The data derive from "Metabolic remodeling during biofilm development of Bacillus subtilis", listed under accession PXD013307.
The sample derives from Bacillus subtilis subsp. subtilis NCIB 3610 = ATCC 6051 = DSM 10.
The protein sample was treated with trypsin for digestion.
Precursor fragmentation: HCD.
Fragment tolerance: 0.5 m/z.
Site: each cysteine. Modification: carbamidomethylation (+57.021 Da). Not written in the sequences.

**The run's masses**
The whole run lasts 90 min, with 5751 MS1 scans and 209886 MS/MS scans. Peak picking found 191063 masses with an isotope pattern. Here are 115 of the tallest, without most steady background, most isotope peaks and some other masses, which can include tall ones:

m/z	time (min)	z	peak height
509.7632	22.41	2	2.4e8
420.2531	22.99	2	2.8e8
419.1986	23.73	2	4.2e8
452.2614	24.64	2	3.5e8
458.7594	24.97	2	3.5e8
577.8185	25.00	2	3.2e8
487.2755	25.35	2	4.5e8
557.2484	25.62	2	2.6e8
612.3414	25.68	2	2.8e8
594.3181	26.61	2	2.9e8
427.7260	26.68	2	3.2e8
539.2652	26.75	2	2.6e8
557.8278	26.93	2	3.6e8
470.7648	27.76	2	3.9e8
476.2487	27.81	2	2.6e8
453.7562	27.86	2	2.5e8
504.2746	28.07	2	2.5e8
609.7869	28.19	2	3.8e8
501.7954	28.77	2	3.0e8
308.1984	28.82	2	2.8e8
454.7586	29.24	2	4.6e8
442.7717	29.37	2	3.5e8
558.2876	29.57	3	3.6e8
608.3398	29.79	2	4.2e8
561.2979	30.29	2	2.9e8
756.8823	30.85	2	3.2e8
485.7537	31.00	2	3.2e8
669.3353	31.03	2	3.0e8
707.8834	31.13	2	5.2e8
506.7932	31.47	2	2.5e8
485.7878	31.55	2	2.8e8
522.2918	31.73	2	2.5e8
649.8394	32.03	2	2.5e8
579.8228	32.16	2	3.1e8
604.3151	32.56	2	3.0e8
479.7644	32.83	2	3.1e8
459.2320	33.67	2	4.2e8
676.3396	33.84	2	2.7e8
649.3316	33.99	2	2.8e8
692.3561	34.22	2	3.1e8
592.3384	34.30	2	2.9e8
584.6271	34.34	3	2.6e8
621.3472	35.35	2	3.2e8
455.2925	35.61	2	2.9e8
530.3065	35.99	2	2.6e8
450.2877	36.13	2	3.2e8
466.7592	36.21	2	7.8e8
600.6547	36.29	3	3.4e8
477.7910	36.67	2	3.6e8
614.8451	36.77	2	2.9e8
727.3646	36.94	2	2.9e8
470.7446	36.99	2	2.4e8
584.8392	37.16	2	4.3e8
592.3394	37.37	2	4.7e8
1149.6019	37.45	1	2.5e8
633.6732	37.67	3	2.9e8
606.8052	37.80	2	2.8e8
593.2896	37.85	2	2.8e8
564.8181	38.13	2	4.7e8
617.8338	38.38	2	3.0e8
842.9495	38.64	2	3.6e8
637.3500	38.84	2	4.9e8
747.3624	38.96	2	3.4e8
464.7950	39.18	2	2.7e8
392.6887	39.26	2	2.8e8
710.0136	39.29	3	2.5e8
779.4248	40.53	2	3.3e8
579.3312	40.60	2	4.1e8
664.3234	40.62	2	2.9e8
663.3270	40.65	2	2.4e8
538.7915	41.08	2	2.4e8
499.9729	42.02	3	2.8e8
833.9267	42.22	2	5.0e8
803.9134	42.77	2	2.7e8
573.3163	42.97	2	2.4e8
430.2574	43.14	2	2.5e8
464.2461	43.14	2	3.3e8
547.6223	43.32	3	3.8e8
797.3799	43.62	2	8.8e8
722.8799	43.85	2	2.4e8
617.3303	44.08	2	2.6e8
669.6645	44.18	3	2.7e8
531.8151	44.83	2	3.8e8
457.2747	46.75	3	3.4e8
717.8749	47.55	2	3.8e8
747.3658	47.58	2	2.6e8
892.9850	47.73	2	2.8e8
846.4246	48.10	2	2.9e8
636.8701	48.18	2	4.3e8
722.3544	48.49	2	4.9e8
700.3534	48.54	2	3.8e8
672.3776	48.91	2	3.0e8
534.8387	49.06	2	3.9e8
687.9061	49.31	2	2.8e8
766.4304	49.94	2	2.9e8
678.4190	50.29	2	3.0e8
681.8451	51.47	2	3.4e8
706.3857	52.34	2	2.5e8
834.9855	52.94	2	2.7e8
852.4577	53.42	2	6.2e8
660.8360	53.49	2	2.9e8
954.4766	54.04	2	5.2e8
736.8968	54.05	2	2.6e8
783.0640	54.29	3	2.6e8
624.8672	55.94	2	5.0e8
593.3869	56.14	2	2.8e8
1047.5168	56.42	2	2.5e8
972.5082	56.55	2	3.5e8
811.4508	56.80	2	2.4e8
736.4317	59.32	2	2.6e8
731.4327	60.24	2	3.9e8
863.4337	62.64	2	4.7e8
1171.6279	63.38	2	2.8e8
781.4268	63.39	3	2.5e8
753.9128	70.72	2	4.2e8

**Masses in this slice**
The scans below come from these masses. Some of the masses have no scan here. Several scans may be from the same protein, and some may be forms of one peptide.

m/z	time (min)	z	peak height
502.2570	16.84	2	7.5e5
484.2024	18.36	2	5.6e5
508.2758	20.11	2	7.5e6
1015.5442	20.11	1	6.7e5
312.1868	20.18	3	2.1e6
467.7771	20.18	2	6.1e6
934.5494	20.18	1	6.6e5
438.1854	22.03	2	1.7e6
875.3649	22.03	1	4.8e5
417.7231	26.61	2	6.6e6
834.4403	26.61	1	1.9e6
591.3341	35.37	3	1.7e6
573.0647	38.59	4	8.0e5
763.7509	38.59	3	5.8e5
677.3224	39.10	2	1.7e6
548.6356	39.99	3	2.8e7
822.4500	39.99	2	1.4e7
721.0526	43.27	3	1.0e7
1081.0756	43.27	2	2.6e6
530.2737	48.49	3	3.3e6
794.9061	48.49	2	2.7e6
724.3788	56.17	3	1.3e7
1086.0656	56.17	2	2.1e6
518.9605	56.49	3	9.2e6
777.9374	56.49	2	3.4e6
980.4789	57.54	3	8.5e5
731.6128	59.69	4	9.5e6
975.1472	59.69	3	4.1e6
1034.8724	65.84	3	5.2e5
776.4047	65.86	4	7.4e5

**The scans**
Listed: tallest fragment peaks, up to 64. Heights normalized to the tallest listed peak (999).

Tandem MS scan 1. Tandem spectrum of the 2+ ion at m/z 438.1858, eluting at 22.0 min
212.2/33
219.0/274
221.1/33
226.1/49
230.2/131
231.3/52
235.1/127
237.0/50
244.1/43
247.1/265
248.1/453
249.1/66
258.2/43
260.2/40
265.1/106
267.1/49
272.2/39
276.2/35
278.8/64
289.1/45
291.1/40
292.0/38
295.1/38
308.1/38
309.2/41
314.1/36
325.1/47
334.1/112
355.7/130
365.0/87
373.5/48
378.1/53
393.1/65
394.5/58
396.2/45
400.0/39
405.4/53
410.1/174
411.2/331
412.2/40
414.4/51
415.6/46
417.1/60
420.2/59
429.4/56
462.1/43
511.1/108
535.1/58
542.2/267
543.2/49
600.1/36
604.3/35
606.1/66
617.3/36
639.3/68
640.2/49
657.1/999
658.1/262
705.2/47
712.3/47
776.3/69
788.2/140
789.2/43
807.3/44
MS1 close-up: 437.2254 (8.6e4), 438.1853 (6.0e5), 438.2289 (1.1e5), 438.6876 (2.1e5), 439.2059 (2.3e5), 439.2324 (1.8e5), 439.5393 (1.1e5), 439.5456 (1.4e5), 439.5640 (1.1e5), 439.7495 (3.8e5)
Assignments:
- y2, 248.1
- y3, 411.2
- y4, 542.2
- y5, 657.1
- y6, 788.2
- b2, 219.0
- b3, 334.1
- y2-H2O, 230.2
- y3-H2O, 393.1
- y5-H2O, 639.3
- y3 M+1, 412.2
- y4 M+1, 543.2
- y5 M+1, 658.1
- y6 M+1, 789.2
Proposed peptide: SMDMYTK [secure, 99%]

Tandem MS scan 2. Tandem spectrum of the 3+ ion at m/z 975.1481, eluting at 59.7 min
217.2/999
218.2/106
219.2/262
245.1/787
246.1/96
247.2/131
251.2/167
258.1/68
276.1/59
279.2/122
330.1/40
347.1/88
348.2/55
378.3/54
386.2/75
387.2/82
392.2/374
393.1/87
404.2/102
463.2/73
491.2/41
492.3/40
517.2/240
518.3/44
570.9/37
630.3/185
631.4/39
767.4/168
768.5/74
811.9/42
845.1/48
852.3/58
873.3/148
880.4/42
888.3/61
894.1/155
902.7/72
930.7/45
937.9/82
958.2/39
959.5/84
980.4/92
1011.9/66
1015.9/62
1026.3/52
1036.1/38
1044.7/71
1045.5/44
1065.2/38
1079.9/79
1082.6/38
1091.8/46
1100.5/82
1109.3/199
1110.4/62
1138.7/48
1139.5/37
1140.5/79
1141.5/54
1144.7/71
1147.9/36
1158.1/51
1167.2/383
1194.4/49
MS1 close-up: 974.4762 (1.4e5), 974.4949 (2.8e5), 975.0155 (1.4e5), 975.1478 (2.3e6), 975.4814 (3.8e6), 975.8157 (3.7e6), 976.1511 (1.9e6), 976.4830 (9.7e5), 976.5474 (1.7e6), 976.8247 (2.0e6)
Assignments:
- y2, 276.1
- y3, 404.2
- y4, 517.2
- y5, 630.3
- y6, 767.4
- y7, 880.4
- y9, 1140.5
- y9^2, 570.9
- y14^2, 873.3
- y15^2, 930.7
- y16^2, 980.4
- y17^2, 1044.7
- y18^2, 1109.3
- y22^3, 894.1
- b2, 245.1
- b3, 392.2
- b4, 491.2
- y2-H2O, 258.1
- y3-H2O, 386.2
- y3-NH3, 387.2
- a2, 217.2
- a4, 463.2
- y18-NH3^2 or y18-H2O^2, 1100.5
- b3 M+1, 393.1
- y4 M+1, 518.3
- y5 M+1, 631.4
- y6 M+1, 768.5
- y9 M+1, 1141.5
Proposed peptide: IMFVTDEEVDRLYGDEMLHLLQEK [secure, 99%]

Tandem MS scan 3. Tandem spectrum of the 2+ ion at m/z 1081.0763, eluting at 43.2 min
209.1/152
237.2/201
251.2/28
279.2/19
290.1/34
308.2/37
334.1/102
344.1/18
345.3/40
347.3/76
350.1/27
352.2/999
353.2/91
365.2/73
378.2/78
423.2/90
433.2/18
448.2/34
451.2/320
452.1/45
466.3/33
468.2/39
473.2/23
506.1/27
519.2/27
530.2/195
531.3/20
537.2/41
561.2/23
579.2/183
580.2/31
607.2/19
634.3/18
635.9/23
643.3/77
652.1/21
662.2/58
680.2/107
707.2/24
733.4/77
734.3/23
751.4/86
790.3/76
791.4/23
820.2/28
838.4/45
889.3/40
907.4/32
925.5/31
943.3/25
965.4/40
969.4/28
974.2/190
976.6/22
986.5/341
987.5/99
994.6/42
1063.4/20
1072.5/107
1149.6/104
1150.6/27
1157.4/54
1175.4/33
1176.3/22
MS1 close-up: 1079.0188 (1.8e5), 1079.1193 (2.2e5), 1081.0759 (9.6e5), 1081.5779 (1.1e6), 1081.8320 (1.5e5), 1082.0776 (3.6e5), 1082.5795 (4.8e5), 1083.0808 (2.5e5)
Assignments:
- y3, 345.3
- y4, 473.2
- y5, 530.2
- y6, 643.3
- y7, 790.3
- y8, 889.3
- y9, 986.5
- y10, 1149.6
- y18^2, 974.2
- b3, 352.2
- b4, 451.2
- b5, 579.2
- b6, 680.2
- b7, 751.4
- b8, 838.4
- b9, 925.5
- b11, 1175.4
- y9-NH3, 969.4
- b3-H2O, 334.1
- b4-H2O, 433.2
- b5-H2O, 561.2
- b7-H2O, 733.4
- b8-H2O, 820.2
- b9-H2O, 907.4
- b11-H2O, 1157.4
- a4, 423.2
- b3 M+1, 353.2
- b4 M+1, 452.1
- y5 M+1, 531.3
- b5 M+1, 580.2
- y7 M+1, 791.4
- y9 M+1, 987.5
- y10 M+1, 1150.6
- b11 M+1, 1176.3
Proposed peptide: TLHVQTASSSYPVFIGQGIR [secure, 99%]

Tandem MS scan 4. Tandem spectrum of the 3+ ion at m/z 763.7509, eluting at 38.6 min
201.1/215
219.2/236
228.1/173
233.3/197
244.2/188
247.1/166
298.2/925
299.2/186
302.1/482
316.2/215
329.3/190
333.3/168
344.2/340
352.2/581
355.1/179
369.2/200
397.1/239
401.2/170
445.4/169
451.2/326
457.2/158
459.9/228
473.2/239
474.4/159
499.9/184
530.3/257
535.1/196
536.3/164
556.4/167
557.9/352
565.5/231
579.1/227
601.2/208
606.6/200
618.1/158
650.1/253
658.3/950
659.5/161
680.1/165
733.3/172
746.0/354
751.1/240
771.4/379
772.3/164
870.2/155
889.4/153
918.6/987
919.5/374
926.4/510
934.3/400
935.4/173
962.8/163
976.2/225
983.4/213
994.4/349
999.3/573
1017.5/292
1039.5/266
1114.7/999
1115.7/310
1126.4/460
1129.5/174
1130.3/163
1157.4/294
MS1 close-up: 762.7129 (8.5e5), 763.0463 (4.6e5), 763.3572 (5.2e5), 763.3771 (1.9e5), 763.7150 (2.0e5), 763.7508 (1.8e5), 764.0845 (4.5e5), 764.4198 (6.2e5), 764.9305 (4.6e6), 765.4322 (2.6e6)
Relative to scan 3, this peptide measures about 128.09 Da heavier. Recurring here: scan 3's b3, b4, b5 and b6. Shifted by that mass: that scan's y3 to 473.2 (y4 here), y4 to 601.2 (y5 here), y5 to 658.3 (y6 here), y6 to 771.4 (y7 here), y7 to 918.6 (y8 here).
Assignments:
- y4, 473.2
- y5, 601.2
- y6, 658.3
- y7, 771.4
- y8, 918.6
- y8^2, 459.9
- y9, 1017.5
- y10, 1114.7
- y10^2, 557.9
- b3, 352.2
- b4, 451.2
- b5, 579.1
- b6, 680.1
- b7-H2O, 733.3
- b11-H2O, 1157.4
- b19^2 or b10-H2O, 994.4
- y6 M+1, 659.5
- y7 M+1, 772.3
- y8 M+1, 919.5
- y10 M+1, 1115.7
Proposed peptide: TLHVQTASSSYPVFIGQGIRK [secure, 99%]

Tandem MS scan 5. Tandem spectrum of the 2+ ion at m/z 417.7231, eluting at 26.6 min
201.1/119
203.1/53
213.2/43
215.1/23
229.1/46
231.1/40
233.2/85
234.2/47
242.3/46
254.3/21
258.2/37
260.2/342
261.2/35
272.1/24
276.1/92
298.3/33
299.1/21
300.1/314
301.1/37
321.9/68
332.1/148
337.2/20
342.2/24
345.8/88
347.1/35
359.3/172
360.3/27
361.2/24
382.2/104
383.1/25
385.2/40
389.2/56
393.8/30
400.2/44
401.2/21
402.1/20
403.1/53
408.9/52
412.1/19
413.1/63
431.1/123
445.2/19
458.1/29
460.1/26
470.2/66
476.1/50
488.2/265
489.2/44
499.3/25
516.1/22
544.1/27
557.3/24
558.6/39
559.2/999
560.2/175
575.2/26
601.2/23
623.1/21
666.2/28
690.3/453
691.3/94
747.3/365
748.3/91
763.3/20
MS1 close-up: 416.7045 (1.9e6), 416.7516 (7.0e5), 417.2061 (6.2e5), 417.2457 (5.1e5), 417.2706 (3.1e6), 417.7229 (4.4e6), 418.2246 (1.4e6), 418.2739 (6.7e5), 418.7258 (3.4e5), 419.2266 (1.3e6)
Assignments:
- y2, 260.2
- y3, 359.3
- y4, 488.2
- y5, 559.2
- y6, 690.3
- y6^2, 345.8
- y7, 747.3
- b3, 276.1
- b4, 347.1
- b5, 476.1
- b6, 575.2
- y3-NH3, 342.2
- y4-H2O, 470.2
- b5-H2O, 458.1
- b6-H2O, 557.3
- y3 M+1, 360.3
- y4 M+1, 489.2
- y5 M+1, 560.2
- y6 M+1, 691.3
- y7 M+1, 748.3
Proposed peptide: SGMAEVIK [secure, 99%]

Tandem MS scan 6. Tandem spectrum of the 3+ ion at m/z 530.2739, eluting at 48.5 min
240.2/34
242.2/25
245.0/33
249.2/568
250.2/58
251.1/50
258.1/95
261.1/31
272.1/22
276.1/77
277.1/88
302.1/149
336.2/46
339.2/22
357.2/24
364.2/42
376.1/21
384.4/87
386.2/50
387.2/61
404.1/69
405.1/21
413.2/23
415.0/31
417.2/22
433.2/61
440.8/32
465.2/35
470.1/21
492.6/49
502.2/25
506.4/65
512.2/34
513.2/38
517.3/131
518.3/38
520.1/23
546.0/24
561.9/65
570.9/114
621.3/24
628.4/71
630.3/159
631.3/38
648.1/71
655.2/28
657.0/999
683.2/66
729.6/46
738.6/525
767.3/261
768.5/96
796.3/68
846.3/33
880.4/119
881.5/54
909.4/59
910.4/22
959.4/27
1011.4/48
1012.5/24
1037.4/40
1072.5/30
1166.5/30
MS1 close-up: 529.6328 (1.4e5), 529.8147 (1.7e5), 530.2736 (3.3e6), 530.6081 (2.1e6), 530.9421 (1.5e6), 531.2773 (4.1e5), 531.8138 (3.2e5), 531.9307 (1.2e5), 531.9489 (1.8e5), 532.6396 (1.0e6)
Compared with scan 2, the neutral mass is about 1334.62 Da lighter. Shared peaks include scan 2's y2, y3, y4, y5, y6, y7 and y9^2.
Assignments:
- y2, 276.1
- y3, 404.1
- y4, 517.3
- y5, 630.3
- y6, 767.3
- y6^2, 384.4
- y7, 880.4
- y7^2, 440.8
- y8, 1011.4
- y9^2, 570.9
- y10^2, 628.4
- y11^2, 657.0
- y12^2, 738.6
- b2, 277.1
- b8, 959.4
- b9, 1072.5
- y2-H2O, 258.1
- y3-H2O, 386.2
- y3-NH3, 387.2
- a2, 249.2
- y3 M+1, 405.1
- y4 M+1, 518.3
- y5 M+1, 631.3
- y6 M+1, 768.5
- y7 M+1, 881.5
- y8 M+1, 1012.5
Proposed peptide: LYGDEMLHLLQEK [secure, 99%]

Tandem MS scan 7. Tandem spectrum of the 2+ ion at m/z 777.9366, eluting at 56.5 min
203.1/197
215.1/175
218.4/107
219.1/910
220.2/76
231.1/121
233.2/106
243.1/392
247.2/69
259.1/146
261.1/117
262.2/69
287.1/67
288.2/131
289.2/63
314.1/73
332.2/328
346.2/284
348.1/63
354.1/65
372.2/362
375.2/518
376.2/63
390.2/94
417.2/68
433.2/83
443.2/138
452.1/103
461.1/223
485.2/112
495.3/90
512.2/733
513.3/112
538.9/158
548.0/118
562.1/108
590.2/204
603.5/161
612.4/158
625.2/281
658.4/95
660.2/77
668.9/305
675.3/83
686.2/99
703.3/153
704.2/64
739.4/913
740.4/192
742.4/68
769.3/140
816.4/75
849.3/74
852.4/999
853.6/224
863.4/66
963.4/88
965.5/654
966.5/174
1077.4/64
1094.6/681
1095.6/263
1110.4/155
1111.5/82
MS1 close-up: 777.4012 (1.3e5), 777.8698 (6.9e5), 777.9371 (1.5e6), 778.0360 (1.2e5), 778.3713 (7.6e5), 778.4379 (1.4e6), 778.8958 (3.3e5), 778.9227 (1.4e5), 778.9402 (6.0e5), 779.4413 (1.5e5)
Assignments:
- y2, 288.2
- y3, 375.2
- y4, 512.2
- y5, 625.2
- y6, 739.4
- y7, 852.4
- y8, 965.5
- y9, 1094.6
- y9^2, 548.0
- y10^2, 612.4
- y11^2, 668.9
- y12^2, 742.4
- b2, 219.1
- b3, 332.2
- b4, 461.1
- b5, 590.2
- b6, 703.3
- b7, 816.4
- y4-NH3, 495.3
- y9-H2O^2, 538.9
- y10-H2O^2, 603.5
- b3-H2O, 314.1
- b4-H2O, 443.2
- a4, 433.2
- a5, 562.1
- a6, 675.3
- y3 M+1, 376.2
- y4 M+1, 513.3
- b6 M+1, 704.2
- y6 M+1, 740.4
- y7 M+1, 853.6
- y8 M+1, 966.5
- y9 M+1, 1095.6
Proposed peptide: AFLEELLNIHSLR [secure, 99%]

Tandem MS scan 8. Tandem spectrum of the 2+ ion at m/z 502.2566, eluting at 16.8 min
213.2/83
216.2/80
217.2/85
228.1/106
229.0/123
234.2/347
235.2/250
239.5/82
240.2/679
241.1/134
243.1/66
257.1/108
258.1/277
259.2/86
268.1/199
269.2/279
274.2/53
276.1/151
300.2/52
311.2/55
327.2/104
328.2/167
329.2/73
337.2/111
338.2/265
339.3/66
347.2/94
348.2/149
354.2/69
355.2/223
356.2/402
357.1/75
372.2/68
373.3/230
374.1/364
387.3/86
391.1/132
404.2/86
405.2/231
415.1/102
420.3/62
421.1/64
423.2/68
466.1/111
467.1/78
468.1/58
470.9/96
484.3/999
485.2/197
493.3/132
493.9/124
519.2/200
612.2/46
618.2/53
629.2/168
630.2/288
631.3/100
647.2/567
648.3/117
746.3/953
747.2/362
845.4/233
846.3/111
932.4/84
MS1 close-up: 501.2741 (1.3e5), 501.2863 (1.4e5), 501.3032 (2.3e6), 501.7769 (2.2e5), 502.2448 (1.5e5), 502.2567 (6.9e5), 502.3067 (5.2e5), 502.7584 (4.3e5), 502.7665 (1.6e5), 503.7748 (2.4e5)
Assignments:
- y2, 276.1
- y3, 391.1
- y4, 519.2
- y5, 647.2
- y6, 746.3
- y7, 845.4
- y7^2, 423.2
- y8, 932.4
- b3, 258.1
- b3-H2O, 240.2
- y6^2 or y3-NH3, 374.1
- p-H2O^2, 493.3
- y5 M+1, 648.3
- y6 M+1, 747.2
- y7 M+1, 846.3
Proposed peptide: ASVVQQDEK [secure, 99%]

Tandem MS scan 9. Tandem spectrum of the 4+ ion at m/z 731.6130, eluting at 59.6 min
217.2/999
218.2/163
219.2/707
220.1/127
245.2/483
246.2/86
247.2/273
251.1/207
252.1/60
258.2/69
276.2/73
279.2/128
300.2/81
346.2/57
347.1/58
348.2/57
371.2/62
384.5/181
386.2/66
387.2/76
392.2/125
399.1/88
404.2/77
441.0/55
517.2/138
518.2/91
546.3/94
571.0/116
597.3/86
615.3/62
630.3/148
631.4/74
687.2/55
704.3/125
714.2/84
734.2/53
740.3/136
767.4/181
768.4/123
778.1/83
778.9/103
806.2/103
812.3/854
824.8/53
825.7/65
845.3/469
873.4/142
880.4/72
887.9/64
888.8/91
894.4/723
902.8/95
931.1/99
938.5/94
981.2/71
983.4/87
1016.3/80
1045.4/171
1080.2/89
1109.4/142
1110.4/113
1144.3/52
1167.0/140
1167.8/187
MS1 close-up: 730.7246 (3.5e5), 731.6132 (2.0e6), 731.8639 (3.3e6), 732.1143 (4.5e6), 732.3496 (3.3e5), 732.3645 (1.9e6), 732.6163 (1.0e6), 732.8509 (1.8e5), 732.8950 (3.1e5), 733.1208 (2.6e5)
The same neutral mass as scan 2, in a different charge state and at about the same time. Shared peaks include that scan's y3, y4, y5, y6, y7, y9^2, y14^2 and y18^2.
Assignments:
- y2, 276.2
- y3, 404.2
- y4, 517.2
- y5, 630.3
- y6, 767.4
- y6^2, 384.5
- y7, 880.4
- y7^2, 441.0
- y9^2, 571.0
- y14^2, 873.4
- y18^2, 1109.4
- y19^2, 1167.0
- y19^3, 778.1
- b2, 245.2
- b3, 392.2
- y2-H2O, 258.2
- y3-H2O, 386.2
- y3-NH3, 387.2
- a2, 217.2
- y5 M+1, 631.4
Proposed peptide: IMFVTDEEVDRLYGDEMLHLLQEK [secure, 99%]

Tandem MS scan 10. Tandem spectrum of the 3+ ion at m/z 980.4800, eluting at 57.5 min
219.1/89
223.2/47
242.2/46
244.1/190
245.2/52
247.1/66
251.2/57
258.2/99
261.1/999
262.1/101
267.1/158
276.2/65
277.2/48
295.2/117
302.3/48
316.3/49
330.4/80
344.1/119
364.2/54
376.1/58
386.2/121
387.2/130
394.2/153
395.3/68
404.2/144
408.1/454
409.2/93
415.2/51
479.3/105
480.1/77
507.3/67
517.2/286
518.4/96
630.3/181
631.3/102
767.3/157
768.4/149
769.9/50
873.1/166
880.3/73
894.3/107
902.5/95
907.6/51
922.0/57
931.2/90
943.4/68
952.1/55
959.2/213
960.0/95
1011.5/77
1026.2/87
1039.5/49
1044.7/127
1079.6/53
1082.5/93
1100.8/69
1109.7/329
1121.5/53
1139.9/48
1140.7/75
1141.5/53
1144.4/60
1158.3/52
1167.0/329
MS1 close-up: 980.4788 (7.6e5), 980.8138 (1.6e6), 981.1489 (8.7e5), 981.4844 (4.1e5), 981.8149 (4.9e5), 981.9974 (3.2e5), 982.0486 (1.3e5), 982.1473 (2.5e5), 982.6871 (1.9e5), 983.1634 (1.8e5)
Relative to scan 9, the neutral mass is about 16.00 Da heavier. The peaks in common include scan 9's y2, y3, y4, y5, y6, y7, y14^2 and y19^2. Moved by the same mass: scan 9's b2 to 261.1, b3 to 408.1.
Assignments:
- y2, 276.2
- y3, 404.2
- y4, 517.2
- y5, 630.3
- y6, 767.3
- y7, 880.3
- y8, 1011.5
- y9, 1140.7
- y14^2, 873.1
- y17^2, 1044.7
- y19^2, 1167.0
- b2, 261.1
- b3, 408.1
- b4, 507.3
- y3-H2O, 386.2
- y3-NH3, 387.2
- b3 M+1, 409.2
- y4 M+1, 518.4
- y9 M+1, 1141.5
Proposed peptide: IM(+15.99)FVTDEEVDRLYGDEMLHLLQEK [secure, 99%]

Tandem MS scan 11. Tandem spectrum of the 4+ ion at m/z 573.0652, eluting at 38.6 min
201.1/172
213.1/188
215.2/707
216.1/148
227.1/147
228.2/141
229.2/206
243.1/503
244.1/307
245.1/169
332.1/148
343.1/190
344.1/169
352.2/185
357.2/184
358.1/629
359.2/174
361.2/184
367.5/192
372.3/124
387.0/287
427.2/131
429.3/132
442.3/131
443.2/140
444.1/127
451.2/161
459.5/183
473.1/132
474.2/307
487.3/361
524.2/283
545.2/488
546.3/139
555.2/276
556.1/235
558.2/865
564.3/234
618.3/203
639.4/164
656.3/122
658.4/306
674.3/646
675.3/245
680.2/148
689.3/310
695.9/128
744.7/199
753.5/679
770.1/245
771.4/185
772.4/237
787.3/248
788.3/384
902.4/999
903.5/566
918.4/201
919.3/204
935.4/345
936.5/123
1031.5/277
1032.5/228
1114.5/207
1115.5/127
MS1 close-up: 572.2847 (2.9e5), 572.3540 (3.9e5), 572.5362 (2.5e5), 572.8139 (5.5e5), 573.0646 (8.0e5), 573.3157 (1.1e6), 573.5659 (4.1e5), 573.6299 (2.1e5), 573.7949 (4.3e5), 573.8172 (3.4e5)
The same neutral mass as scan 4, at another charge and at about the same time. Shared peaks include scan 4's b3, b4, b6, y6, y7, y8, y10 and y10^2.
Assignments:
- y6, 658.4
- y7, 771.4
- y8, 918.4
- y10, 1114.5
- y10^2, 558.2
- y11^2, 639.4
- y14^2, 770.1
- b2, 215.2
- b3, 352.2
- b4, 451.2
- b6, 680.2
- y7-H2O, 753.5
- y10 M+1, 1115.5
Proposed peptide: TLHVQTASSSYPVFIGQGIRK [secure, 99%]

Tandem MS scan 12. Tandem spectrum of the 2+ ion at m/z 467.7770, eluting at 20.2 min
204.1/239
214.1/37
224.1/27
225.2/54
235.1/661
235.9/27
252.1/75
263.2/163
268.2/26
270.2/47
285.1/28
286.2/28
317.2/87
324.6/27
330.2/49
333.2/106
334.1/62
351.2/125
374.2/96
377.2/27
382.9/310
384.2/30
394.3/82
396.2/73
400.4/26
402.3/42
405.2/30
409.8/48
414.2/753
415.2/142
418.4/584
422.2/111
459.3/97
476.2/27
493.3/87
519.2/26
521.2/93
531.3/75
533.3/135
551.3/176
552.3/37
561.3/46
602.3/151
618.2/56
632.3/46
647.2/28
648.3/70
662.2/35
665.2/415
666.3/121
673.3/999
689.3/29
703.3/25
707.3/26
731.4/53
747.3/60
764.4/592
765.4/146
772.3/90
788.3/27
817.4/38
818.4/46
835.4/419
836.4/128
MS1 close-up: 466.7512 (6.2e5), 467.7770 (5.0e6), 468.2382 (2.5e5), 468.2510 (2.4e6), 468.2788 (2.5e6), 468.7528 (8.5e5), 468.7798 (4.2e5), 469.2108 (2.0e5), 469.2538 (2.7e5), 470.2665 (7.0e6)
Assignments:
- y2, 204.1
- y3, 317.2
- y4, 414.2
- y5, 551.3
- y6, 665.2
- y6^2, 333.2
- y7, 764.4
- y7^2, 382.9
- y8, 835.4
- y8^2, 418.4
- b3, 270.2
- b4, 384.2
- b5, 521.2
- b6, 618.2
- b7, 731.4
- b8, 788.3
- y4-H2O, 396.2
- y5-H2O, 533.3
- y6-NH3, 648.3
- y8-H2O, 817.4
- y8-NH3, 818.4
- b3-H2O, 252.1
- a5, 493.3
- a7, 703.3
- y4 M+1, 415.2
- y5 M+1, 552.3
- y6 M+1, 666.3
- y7 M+1, 765.4
- y8 M+1, 836.4
Proposed peptide: VAVNHPLGK [secure, 99%]

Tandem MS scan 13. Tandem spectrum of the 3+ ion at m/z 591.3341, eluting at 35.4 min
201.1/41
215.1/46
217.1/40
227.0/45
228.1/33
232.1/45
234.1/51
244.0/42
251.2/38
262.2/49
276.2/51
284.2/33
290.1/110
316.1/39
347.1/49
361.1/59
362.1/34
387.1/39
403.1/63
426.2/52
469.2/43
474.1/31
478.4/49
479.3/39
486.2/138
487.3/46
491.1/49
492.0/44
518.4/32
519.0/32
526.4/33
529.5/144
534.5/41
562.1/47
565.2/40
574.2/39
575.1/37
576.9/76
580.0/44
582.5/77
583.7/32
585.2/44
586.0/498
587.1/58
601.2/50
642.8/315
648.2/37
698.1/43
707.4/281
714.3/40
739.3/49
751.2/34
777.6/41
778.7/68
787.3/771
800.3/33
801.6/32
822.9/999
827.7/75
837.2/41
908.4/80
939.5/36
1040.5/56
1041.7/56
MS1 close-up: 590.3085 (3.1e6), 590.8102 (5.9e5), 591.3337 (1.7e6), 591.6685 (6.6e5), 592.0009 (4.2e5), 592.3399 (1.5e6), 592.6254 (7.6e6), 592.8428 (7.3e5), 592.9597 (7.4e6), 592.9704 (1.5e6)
Assignments:
- y2, 276.2
- y4, 486.2
- y9^2, 529.5
- y10^2, 586.0
- y11^2, 642.8
- y13^2, 787.3
- y14^2, 822.9
- y4 M+1, 487.3
Proposed peptide: KACELLTSLNRPLTR [secure, 99%]

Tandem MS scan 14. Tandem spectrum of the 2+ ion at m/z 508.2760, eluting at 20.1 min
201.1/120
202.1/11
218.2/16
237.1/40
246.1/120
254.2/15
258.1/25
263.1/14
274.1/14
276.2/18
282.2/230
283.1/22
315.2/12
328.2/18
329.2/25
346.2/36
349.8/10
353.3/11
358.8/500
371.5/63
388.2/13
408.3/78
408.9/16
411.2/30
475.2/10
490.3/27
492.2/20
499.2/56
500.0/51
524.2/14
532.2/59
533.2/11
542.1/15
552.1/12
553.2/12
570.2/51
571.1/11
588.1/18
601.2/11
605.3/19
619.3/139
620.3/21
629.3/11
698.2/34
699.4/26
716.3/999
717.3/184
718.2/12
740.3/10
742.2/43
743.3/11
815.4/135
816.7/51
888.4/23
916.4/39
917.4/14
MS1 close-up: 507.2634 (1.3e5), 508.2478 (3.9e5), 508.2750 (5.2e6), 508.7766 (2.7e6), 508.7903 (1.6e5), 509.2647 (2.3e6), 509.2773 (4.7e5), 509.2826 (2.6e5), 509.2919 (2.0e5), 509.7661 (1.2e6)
Assignments:
- y3, 346.2
- y5, 532.2
- y6, 619.3
- y7, 716.3
- y7^2, 358.8
- y8, 815.4
- y8^2, 408.3
- y9, 916.4
- b2, 201.1
- y3-NH3, 329.2
- y7-H2O, 698.2
- b3-H2O, 282.2
- p-H2O^2, 499.2
- y5 M+1, 533.2
- y6 M+1, 620.3
- y7 M+1, 717.3
- y9 M+1, 917.4
Proposed peptide: VTVPSGEQAK [secure, 99%]

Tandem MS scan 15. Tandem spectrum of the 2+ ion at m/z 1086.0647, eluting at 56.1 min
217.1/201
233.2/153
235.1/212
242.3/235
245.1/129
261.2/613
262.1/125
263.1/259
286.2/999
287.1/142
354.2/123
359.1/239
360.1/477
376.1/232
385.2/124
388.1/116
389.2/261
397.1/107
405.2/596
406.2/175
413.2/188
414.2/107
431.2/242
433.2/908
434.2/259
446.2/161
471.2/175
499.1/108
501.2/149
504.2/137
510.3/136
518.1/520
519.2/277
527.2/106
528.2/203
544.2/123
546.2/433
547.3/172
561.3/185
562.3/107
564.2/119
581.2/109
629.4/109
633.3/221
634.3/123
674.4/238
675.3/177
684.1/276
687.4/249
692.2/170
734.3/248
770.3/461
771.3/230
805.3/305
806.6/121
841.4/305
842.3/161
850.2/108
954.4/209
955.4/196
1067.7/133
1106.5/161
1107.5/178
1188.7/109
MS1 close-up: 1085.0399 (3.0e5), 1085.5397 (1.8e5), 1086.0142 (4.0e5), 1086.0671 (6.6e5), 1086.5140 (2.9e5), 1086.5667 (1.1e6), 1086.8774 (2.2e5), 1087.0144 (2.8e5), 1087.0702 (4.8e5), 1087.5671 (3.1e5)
Assignments:
- y3, 261.2
- y4, 360.1
- y5, 431.2
- y6, 518.1
- y7, 633.3
- y8, 770.3
- y9, 841.4
- y10, 954.4
- y11, 1067.7
- b3, 286.2
- b4, 433.2
- b5, 546.2
- b6, 674.4
- b7, 805.3
- y5-H2O, 413.2
- y6-NH3, 501.2
- b5-H2O, 528.2
- a4, 405.2
- b4 M+1, 434.2
- b5 M+1, 547.3
- y8 M+1, 771.3
- y9 M+1, 842.3
Proposed peptide: GIDFIQMPTTLLAHDSAVGGK [secure, 99%]

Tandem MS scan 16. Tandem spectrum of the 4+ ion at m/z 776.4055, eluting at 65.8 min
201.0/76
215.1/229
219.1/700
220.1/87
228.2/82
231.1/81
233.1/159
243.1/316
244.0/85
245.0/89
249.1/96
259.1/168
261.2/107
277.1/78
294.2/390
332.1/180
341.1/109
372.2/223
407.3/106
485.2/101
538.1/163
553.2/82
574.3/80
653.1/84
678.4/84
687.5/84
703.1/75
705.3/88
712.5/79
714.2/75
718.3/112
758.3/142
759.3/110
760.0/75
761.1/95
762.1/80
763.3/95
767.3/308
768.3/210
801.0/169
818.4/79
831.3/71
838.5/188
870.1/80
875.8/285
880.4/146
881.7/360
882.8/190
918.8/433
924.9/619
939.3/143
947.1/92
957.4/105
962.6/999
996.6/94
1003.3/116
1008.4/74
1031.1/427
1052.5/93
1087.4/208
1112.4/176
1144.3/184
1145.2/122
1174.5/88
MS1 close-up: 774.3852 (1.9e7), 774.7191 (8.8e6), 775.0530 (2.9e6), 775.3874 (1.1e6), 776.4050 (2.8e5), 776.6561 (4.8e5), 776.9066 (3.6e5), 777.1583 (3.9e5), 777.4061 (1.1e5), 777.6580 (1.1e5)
Against scan 7, this peptide measures about 1547.73 Da heavier. Recurring here: that scan's b2, b3 and b6.
Assignments:
- y2, 294.2
- y3, 407.3
- y4, 538.1
- y5, 653.1
- y6, 767.3
- y7, 880.4
- y8, 1008.4
- y15^2, 918.8
- y17^3, 687.5
- y18^2, 1087.4
- y19^2, 1144.3
- y19^3, 763.3
- y20^3, 801.0
- y22^3, 881.7
- b2, 219.1
- b3, 332.1
- b6, 703.1
- b19^2, 1112.4
- y2-NH3, 277.1
- b2-H2O, 201.0
- b13-H2O^2, 760.0
Proposed peptide: AFLEELLNIHSLRDITNDQLNDMIFK [secure, 99%]

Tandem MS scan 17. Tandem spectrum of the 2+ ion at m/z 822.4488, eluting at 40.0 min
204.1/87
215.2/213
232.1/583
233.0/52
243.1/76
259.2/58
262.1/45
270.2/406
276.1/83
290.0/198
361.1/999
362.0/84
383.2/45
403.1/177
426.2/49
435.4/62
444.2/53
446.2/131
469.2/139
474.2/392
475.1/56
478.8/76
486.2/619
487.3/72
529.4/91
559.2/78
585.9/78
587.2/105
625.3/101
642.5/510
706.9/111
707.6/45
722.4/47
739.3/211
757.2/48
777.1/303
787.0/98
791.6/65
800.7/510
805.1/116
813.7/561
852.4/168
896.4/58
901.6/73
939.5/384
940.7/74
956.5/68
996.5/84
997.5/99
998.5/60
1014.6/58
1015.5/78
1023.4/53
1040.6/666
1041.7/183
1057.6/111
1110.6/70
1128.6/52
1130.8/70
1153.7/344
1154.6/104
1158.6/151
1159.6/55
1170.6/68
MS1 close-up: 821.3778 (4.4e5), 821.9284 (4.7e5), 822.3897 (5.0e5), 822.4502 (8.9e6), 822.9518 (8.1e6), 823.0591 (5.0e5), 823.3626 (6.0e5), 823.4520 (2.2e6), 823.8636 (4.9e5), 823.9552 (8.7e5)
Compared with scan 13, this peptide measures about 128.10 Da lighter. Recurring here: that scan's y2, y4, y9^2, y10^2 and y13^2.
Assignments:
- y2, 276.1
- y4, 486.2
- y7^2, 435.4
- y8, 956.5
- y8^2, 478.8
- y9, 1057.6
- y9^2, 529.4
- y10, 1170.6
- y10^2, 585.9
- y12^2, 706.9
- y13^2, 787.0
- b2, 232.1
- b3, 361.1
- b4, 474.2
- b5, 587.2
- b10, 1158.6
- y2-NH3, 259.2
- y4-NH3, 469.2
- y5-NH3, 625.3
- y6-NH3, 739.3
- y7-NH3, 852.4
- y8-NH3, 939.5
- y9-NH3, 1040.6
- y10-NH3, 1153.7
- b7-H2O, 757.2
- a2, 204.1
- a4, 446.2
- a5, 559.2
- y5 or y11^2, 642.5
- p-H2O^2, 813.7
- b3 M+1, 362.0
- b4 M+1, 475.1
- y4 M+1, 487.3
- y9-NH3 M+1, 1041.7
- y10-NH3 M+1, 1154.6
- b10 M+1, 1159.6
Proposed peptide: ACELLTSLNRPLTR [secure, 99%]

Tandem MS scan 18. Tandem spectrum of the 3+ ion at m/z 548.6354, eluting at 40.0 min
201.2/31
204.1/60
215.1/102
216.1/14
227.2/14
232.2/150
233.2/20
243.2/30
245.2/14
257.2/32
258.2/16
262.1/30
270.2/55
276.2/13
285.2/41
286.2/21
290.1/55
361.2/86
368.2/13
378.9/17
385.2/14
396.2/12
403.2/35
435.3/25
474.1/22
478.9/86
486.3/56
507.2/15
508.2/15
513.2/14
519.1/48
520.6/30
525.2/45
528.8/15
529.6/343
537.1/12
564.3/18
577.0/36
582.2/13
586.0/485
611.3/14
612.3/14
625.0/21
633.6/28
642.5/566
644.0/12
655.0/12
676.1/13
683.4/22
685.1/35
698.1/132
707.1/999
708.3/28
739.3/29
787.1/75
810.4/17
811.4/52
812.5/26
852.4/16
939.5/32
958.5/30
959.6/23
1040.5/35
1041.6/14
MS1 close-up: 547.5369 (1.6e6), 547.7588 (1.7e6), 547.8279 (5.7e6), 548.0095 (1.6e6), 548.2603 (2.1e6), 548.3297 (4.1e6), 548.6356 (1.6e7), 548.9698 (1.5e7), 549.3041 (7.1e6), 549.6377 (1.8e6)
Same neutral mass as scan 17, at another charge and at about the same time. The peaks in common include scan 17's b4, y4, y7^2, y8^2, y9^2, y10^2, y12^2 and y13^2.
Assignments:
- y4, 486.3
- y7^2, 435.3
- y8^2, 478.9
- y9^2, 529.6
- y10^2, 586.0
- y12^2, 707.1
- y13^2, 787.1
- b2, 232.2
- b3, 361.2
- b4, 474.1
- b12^2, 685.1
- y12-H2O^2, 698.1
- a2, 204.1
- b2-NH3 or y5^3, 215.1
- y5 or y11^2, 642.5
Proposed peptide: ACELLTSLNRPLTR [secure, 99%]

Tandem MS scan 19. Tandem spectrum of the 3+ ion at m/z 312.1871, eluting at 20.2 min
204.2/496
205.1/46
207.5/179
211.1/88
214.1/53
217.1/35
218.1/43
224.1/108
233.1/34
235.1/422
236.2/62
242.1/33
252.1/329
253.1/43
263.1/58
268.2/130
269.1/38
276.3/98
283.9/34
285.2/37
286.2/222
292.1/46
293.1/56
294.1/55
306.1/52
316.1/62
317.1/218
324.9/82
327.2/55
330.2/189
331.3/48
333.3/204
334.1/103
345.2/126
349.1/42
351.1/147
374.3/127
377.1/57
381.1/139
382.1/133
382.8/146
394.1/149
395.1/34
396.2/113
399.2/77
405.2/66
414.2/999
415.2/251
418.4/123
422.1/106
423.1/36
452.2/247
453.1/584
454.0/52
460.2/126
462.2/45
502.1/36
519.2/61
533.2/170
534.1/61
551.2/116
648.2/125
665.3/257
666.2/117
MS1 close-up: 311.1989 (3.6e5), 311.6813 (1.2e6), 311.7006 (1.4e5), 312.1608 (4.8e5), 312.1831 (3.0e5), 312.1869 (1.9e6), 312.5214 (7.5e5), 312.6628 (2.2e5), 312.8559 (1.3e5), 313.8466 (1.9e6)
Same neutral mass as scan 12, at another charge and at about the same time. Shared peaks include that scan's y2, y3, y4, y5, y6, y6^2, y7^2 and y8^2.
Assignments:
- y2, 204.2
- y3, 317.1
- y4, 414.2
- y4^2, 207.5
- y5, 551.2
- y5^2, 276.3
- y6, 665.3
- y6^2, 333.3
- y7^2, 382.8
- y8^2, 418.4
- b3-H2O or b5-H2O^2, 252.1
- y4 M+1, 415.2
- y6 M+1, 666.2
Proposed peptide: VAVNHPLGK [secure, 99%]

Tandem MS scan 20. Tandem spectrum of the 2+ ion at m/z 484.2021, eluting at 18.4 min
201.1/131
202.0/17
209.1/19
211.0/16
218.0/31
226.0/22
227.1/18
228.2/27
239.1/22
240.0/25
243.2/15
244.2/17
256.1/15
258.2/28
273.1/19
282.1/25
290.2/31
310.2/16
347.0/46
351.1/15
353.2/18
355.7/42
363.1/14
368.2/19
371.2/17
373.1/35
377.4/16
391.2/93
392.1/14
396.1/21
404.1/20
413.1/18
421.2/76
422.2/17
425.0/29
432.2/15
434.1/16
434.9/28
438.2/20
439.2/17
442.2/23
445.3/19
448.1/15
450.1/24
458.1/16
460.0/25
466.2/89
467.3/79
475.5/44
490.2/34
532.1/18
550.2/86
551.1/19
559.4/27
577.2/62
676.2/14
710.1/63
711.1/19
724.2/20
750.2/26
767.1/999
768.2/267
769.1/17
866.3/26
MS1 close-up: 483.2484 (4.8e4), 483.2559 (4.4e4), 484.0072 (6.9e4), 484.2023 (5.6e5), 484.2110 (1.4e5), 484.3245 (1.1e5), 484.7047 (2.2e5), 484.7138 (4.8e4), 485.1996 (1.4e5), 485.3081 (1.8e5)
Assignments:
- y2, 290.2
- y3, 421.2
- y4, 550.2
- y5^2, 355.7
- y6, 767.1
- y7, 866.3
- b2, 201.1
- b3, 258.2
- y3-NH3, 404.1
- y6-NH3, 750.2
- b3-H2O, 240.0
- y3 M+1, 422.2
- y4 M+1, 551.1
- y6 M+1, 768.2
Proposed peptide: TVGCEMDR [secure, 99%]

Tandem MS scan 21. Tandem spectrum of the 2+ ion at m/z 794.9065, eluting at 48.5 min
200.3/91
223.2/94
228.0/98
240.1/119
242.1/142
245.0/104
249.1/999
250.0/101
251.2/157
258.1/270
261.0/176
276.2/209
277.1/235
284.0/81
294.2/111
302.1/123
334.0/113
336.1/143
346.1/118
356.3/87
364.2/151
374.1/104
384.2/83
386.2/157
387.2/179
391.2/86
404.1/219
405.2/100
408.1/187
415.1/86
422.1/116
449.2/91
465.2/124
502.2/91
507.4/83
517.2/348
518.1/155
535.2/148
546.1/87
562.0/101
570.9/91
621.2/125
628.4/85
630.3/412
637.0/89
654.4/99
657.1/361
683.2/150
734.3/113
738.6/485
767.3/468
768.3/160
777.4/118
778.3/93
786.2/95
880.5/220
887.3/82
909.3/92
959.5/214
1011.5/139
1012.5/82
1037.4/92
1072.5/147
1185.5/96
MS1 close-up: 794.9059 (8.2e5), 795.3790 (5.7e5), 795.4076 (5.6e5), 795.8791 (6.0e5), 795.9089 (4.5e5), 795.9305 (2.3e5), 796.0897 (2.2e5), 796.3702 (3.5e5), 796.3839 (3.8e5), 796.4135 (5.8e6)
Same neutral mass as scan 6, in a different charge state and at about the same time. The peaks in common include that scan's y6, y6^2, y7, y8, y9^2, y10^2, y11^2 and y12^2.
Assignments:
- y2, 276.2
- y3, 404.1
- y4, 517.2
- y5, 630.3
- y6, 767.3
- y6^2, 384.2
- y7, 880.5
- y8, 1011.5
- y9^2, 570.9
- y10^2, 628.4
- y11^2, 657.1
- y12^2, 738.6
- b2, 277.1
- b3, 334.0
- b4, 449.2
- b8, 959.5
- b9, 1072.5
- b10, 1185.5
- y2-H2O, 258.1
- a2, 249.1
- y4 M+1, 518.1
- y6 M+1, 768.3
- y8 M+1, 1012.5
Proposed peptide: LYGDEMLHLLQEK [secure, 99%]

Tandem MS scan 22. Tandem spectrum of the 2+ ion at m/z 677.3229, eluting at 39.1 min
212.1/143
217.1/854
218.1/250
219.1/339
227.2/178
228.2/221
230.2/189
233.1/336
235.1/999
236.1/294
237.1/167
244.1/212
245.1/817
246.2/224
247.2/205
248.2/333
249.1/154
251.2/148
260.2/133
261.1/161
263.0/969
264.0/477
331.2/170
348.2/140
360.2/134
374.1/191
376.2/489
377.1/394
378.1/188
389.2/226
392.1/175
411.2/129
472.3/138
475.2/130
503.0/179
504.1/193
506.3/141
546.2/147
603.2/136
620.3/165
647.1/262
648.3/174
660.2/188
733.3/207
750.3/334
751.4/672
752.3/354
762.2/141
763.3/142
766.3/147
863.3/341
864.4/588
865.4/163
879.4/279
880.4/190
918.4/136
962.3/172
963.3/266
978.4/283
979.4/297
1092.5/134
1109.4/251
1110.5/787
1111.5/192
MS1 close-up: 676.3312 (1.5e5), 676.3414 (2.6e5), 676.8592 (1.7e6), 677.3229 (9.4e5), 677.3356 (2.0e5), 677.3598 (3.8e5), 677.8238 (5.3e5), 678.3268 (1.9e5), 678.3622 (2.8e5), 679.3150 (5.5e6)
Assignments:
- y3, 389.2
- y6, 762.2
- y7, 863.3
- y8, 962.3
- y9, 1109.4
- b2, 245.1
- b3, 392.1
- b3-H2O, 374.1
- a2, 217.1
Proposed peptide: IMFVTDEEVDR [secure, 99%]

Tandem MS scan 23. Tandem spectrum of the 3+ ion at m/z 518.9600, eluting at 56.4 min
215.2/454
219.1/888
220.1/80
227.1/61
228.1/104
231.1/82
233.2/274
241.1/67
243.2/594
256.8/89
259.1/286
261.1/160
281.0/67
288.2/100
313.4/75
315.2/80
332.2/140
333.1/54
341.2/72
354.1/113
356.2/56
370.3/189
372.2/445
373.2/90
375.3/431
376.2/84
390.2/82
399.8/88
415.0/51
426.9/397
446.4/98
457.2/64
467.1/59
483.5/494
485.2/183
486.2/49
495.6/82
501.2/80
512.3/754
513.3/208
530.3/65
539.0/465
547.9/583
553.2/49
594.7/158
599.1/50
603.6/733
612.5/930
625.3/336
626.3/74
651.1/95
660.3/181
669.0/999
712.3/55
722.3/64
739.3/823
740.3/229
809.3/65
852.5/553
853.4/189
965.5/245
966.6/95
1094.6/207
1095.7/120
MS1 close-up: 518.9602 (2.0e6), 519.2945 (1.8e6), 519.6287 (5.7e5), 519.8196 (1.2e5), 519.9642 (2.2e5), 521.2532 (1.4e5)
The same neutral mass as scan 7, in a different charge state and at about the same time. Shared peaks include that scan's y5, y6, y7, y8, y9, y9^2, y10^2 and y11^2.
Assignments:
- y2, 288.2
- y3, 375.3
- y4, 512.3
- y4^2, 256.8
- y5, 625.3
- y5^2, 313.4
- y6, 739.3
- y6^2, 370.3
- y7, 852.5
- y7^2, 426.9
- y8, 965.5
- y8^2, 483.5
- y9, 1094.6
- y9^2, 547.9
- y10^2, 612.5
- y11^2, 669.0
- y11^3, 446.4
- y12^3, 495.6
- b2, 219.1
- b3, 332.2
- b4^2, 231.1
- y6-NH3, 722.3
- b7-H2O^2, 399.8
- y11-NH3^2 or y11-H2O^2, 660.3
- y3 M+1, 376.2
- y4 M+1, 513.3
- y5 M+1, 626.3
- y6 M+1, 740.3
- y7 M+1, 853.4
- y8 M+1, 966.6
- y9 M+1, 1095.7
Proposed peptide: AFLEELLNIHSLR [secure, 99%]

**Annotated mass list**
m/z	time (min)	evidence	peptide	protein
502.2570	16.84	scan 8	ASVVQQDEK	aroB
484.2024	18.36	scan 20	TVGCEMDR	aroB
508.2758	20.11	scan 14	VTVPSGEQAK	aroB
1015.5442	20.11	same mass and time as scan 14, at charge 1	VTVPSGEQAK	aroB
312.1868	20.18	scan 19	VAVNHPLGK	aroB
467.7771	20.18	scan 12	VAVNHPLGK	aroB
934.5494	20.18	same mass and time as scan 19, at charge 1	VAVNHPLGK	aroB
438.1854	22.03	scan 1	SMDMYTK	aroB
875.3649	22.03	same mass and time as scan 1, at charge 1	SMDMYTK	aroB
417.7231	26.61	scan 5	SGMAEVIK	aroB
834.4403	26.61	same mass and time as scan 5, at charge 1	SGMAEVIK	aroB
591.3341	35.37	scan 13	KACELLTSLNRPLTR	aroB
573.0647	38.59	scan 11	TLHVQTASSSYPVFIGQGIRK	aroB
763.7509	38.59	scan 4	TLHVQTASSSYPVFIGQGIRK	aroB
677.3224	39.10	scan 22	IMFVTDEEVDR	aroB
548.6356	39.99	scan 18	ACELLTSLNRPLTR	aroB
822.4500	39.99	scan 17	ACELLTSLNRPLTR	aroB
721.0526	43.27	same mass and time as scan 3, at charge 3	TLHVQTASSSYPVFIGQGIR	aroB
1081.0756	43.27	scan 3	TLHVQTASSSYPVFIGQGIR	aroB
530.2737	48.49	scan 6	LYGDEMLHLLQEK	aroB
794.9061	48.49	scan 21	LYGDEMLHLLQEK	aroB
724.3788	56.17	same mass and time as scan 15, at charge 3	GIDFIQMPTTLLAHDSAVGGK	aroB
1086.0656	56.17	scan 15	GIDFIQMPTTLLAHDSAVGGK	aroB
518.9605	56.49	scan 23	AFLEELLNIHSLR	aroB
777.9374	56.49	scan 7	AFLEELLNIHSLR	aroB
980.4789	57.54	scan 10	IM(+15.99)FVTDEEVDRLYGDEMLHLLQEK	aroB
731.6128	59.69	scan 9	IMFVTDEEVDRLYGDEMLHLLQEK	aroB
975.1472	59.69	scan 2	IMFVTDEEVDRLYGDEMLHLLQEK	aroB
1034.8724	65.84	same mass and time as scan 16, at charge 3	AFLEELLNIHSLRDITNDQLNDMIFK	aroB
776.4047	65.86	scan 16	AFLEELLNIHSLRDITNDQLNDMIFK	aroB

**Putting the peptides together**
- Scans 1, 2, 3, 4, 5, 6, 7, 8, 9, 10, 11, 12, 13, 14, 15, 16, 17, 18, 19, 20, 21, 22 and 23: 16 peptides of 3-dehydroquinate synthase (aroB, P31102). These scans cover residues 3-62, 68-84, 122-151, 180-187, 195-220, 226-234 and 281-288 of its 362 residues.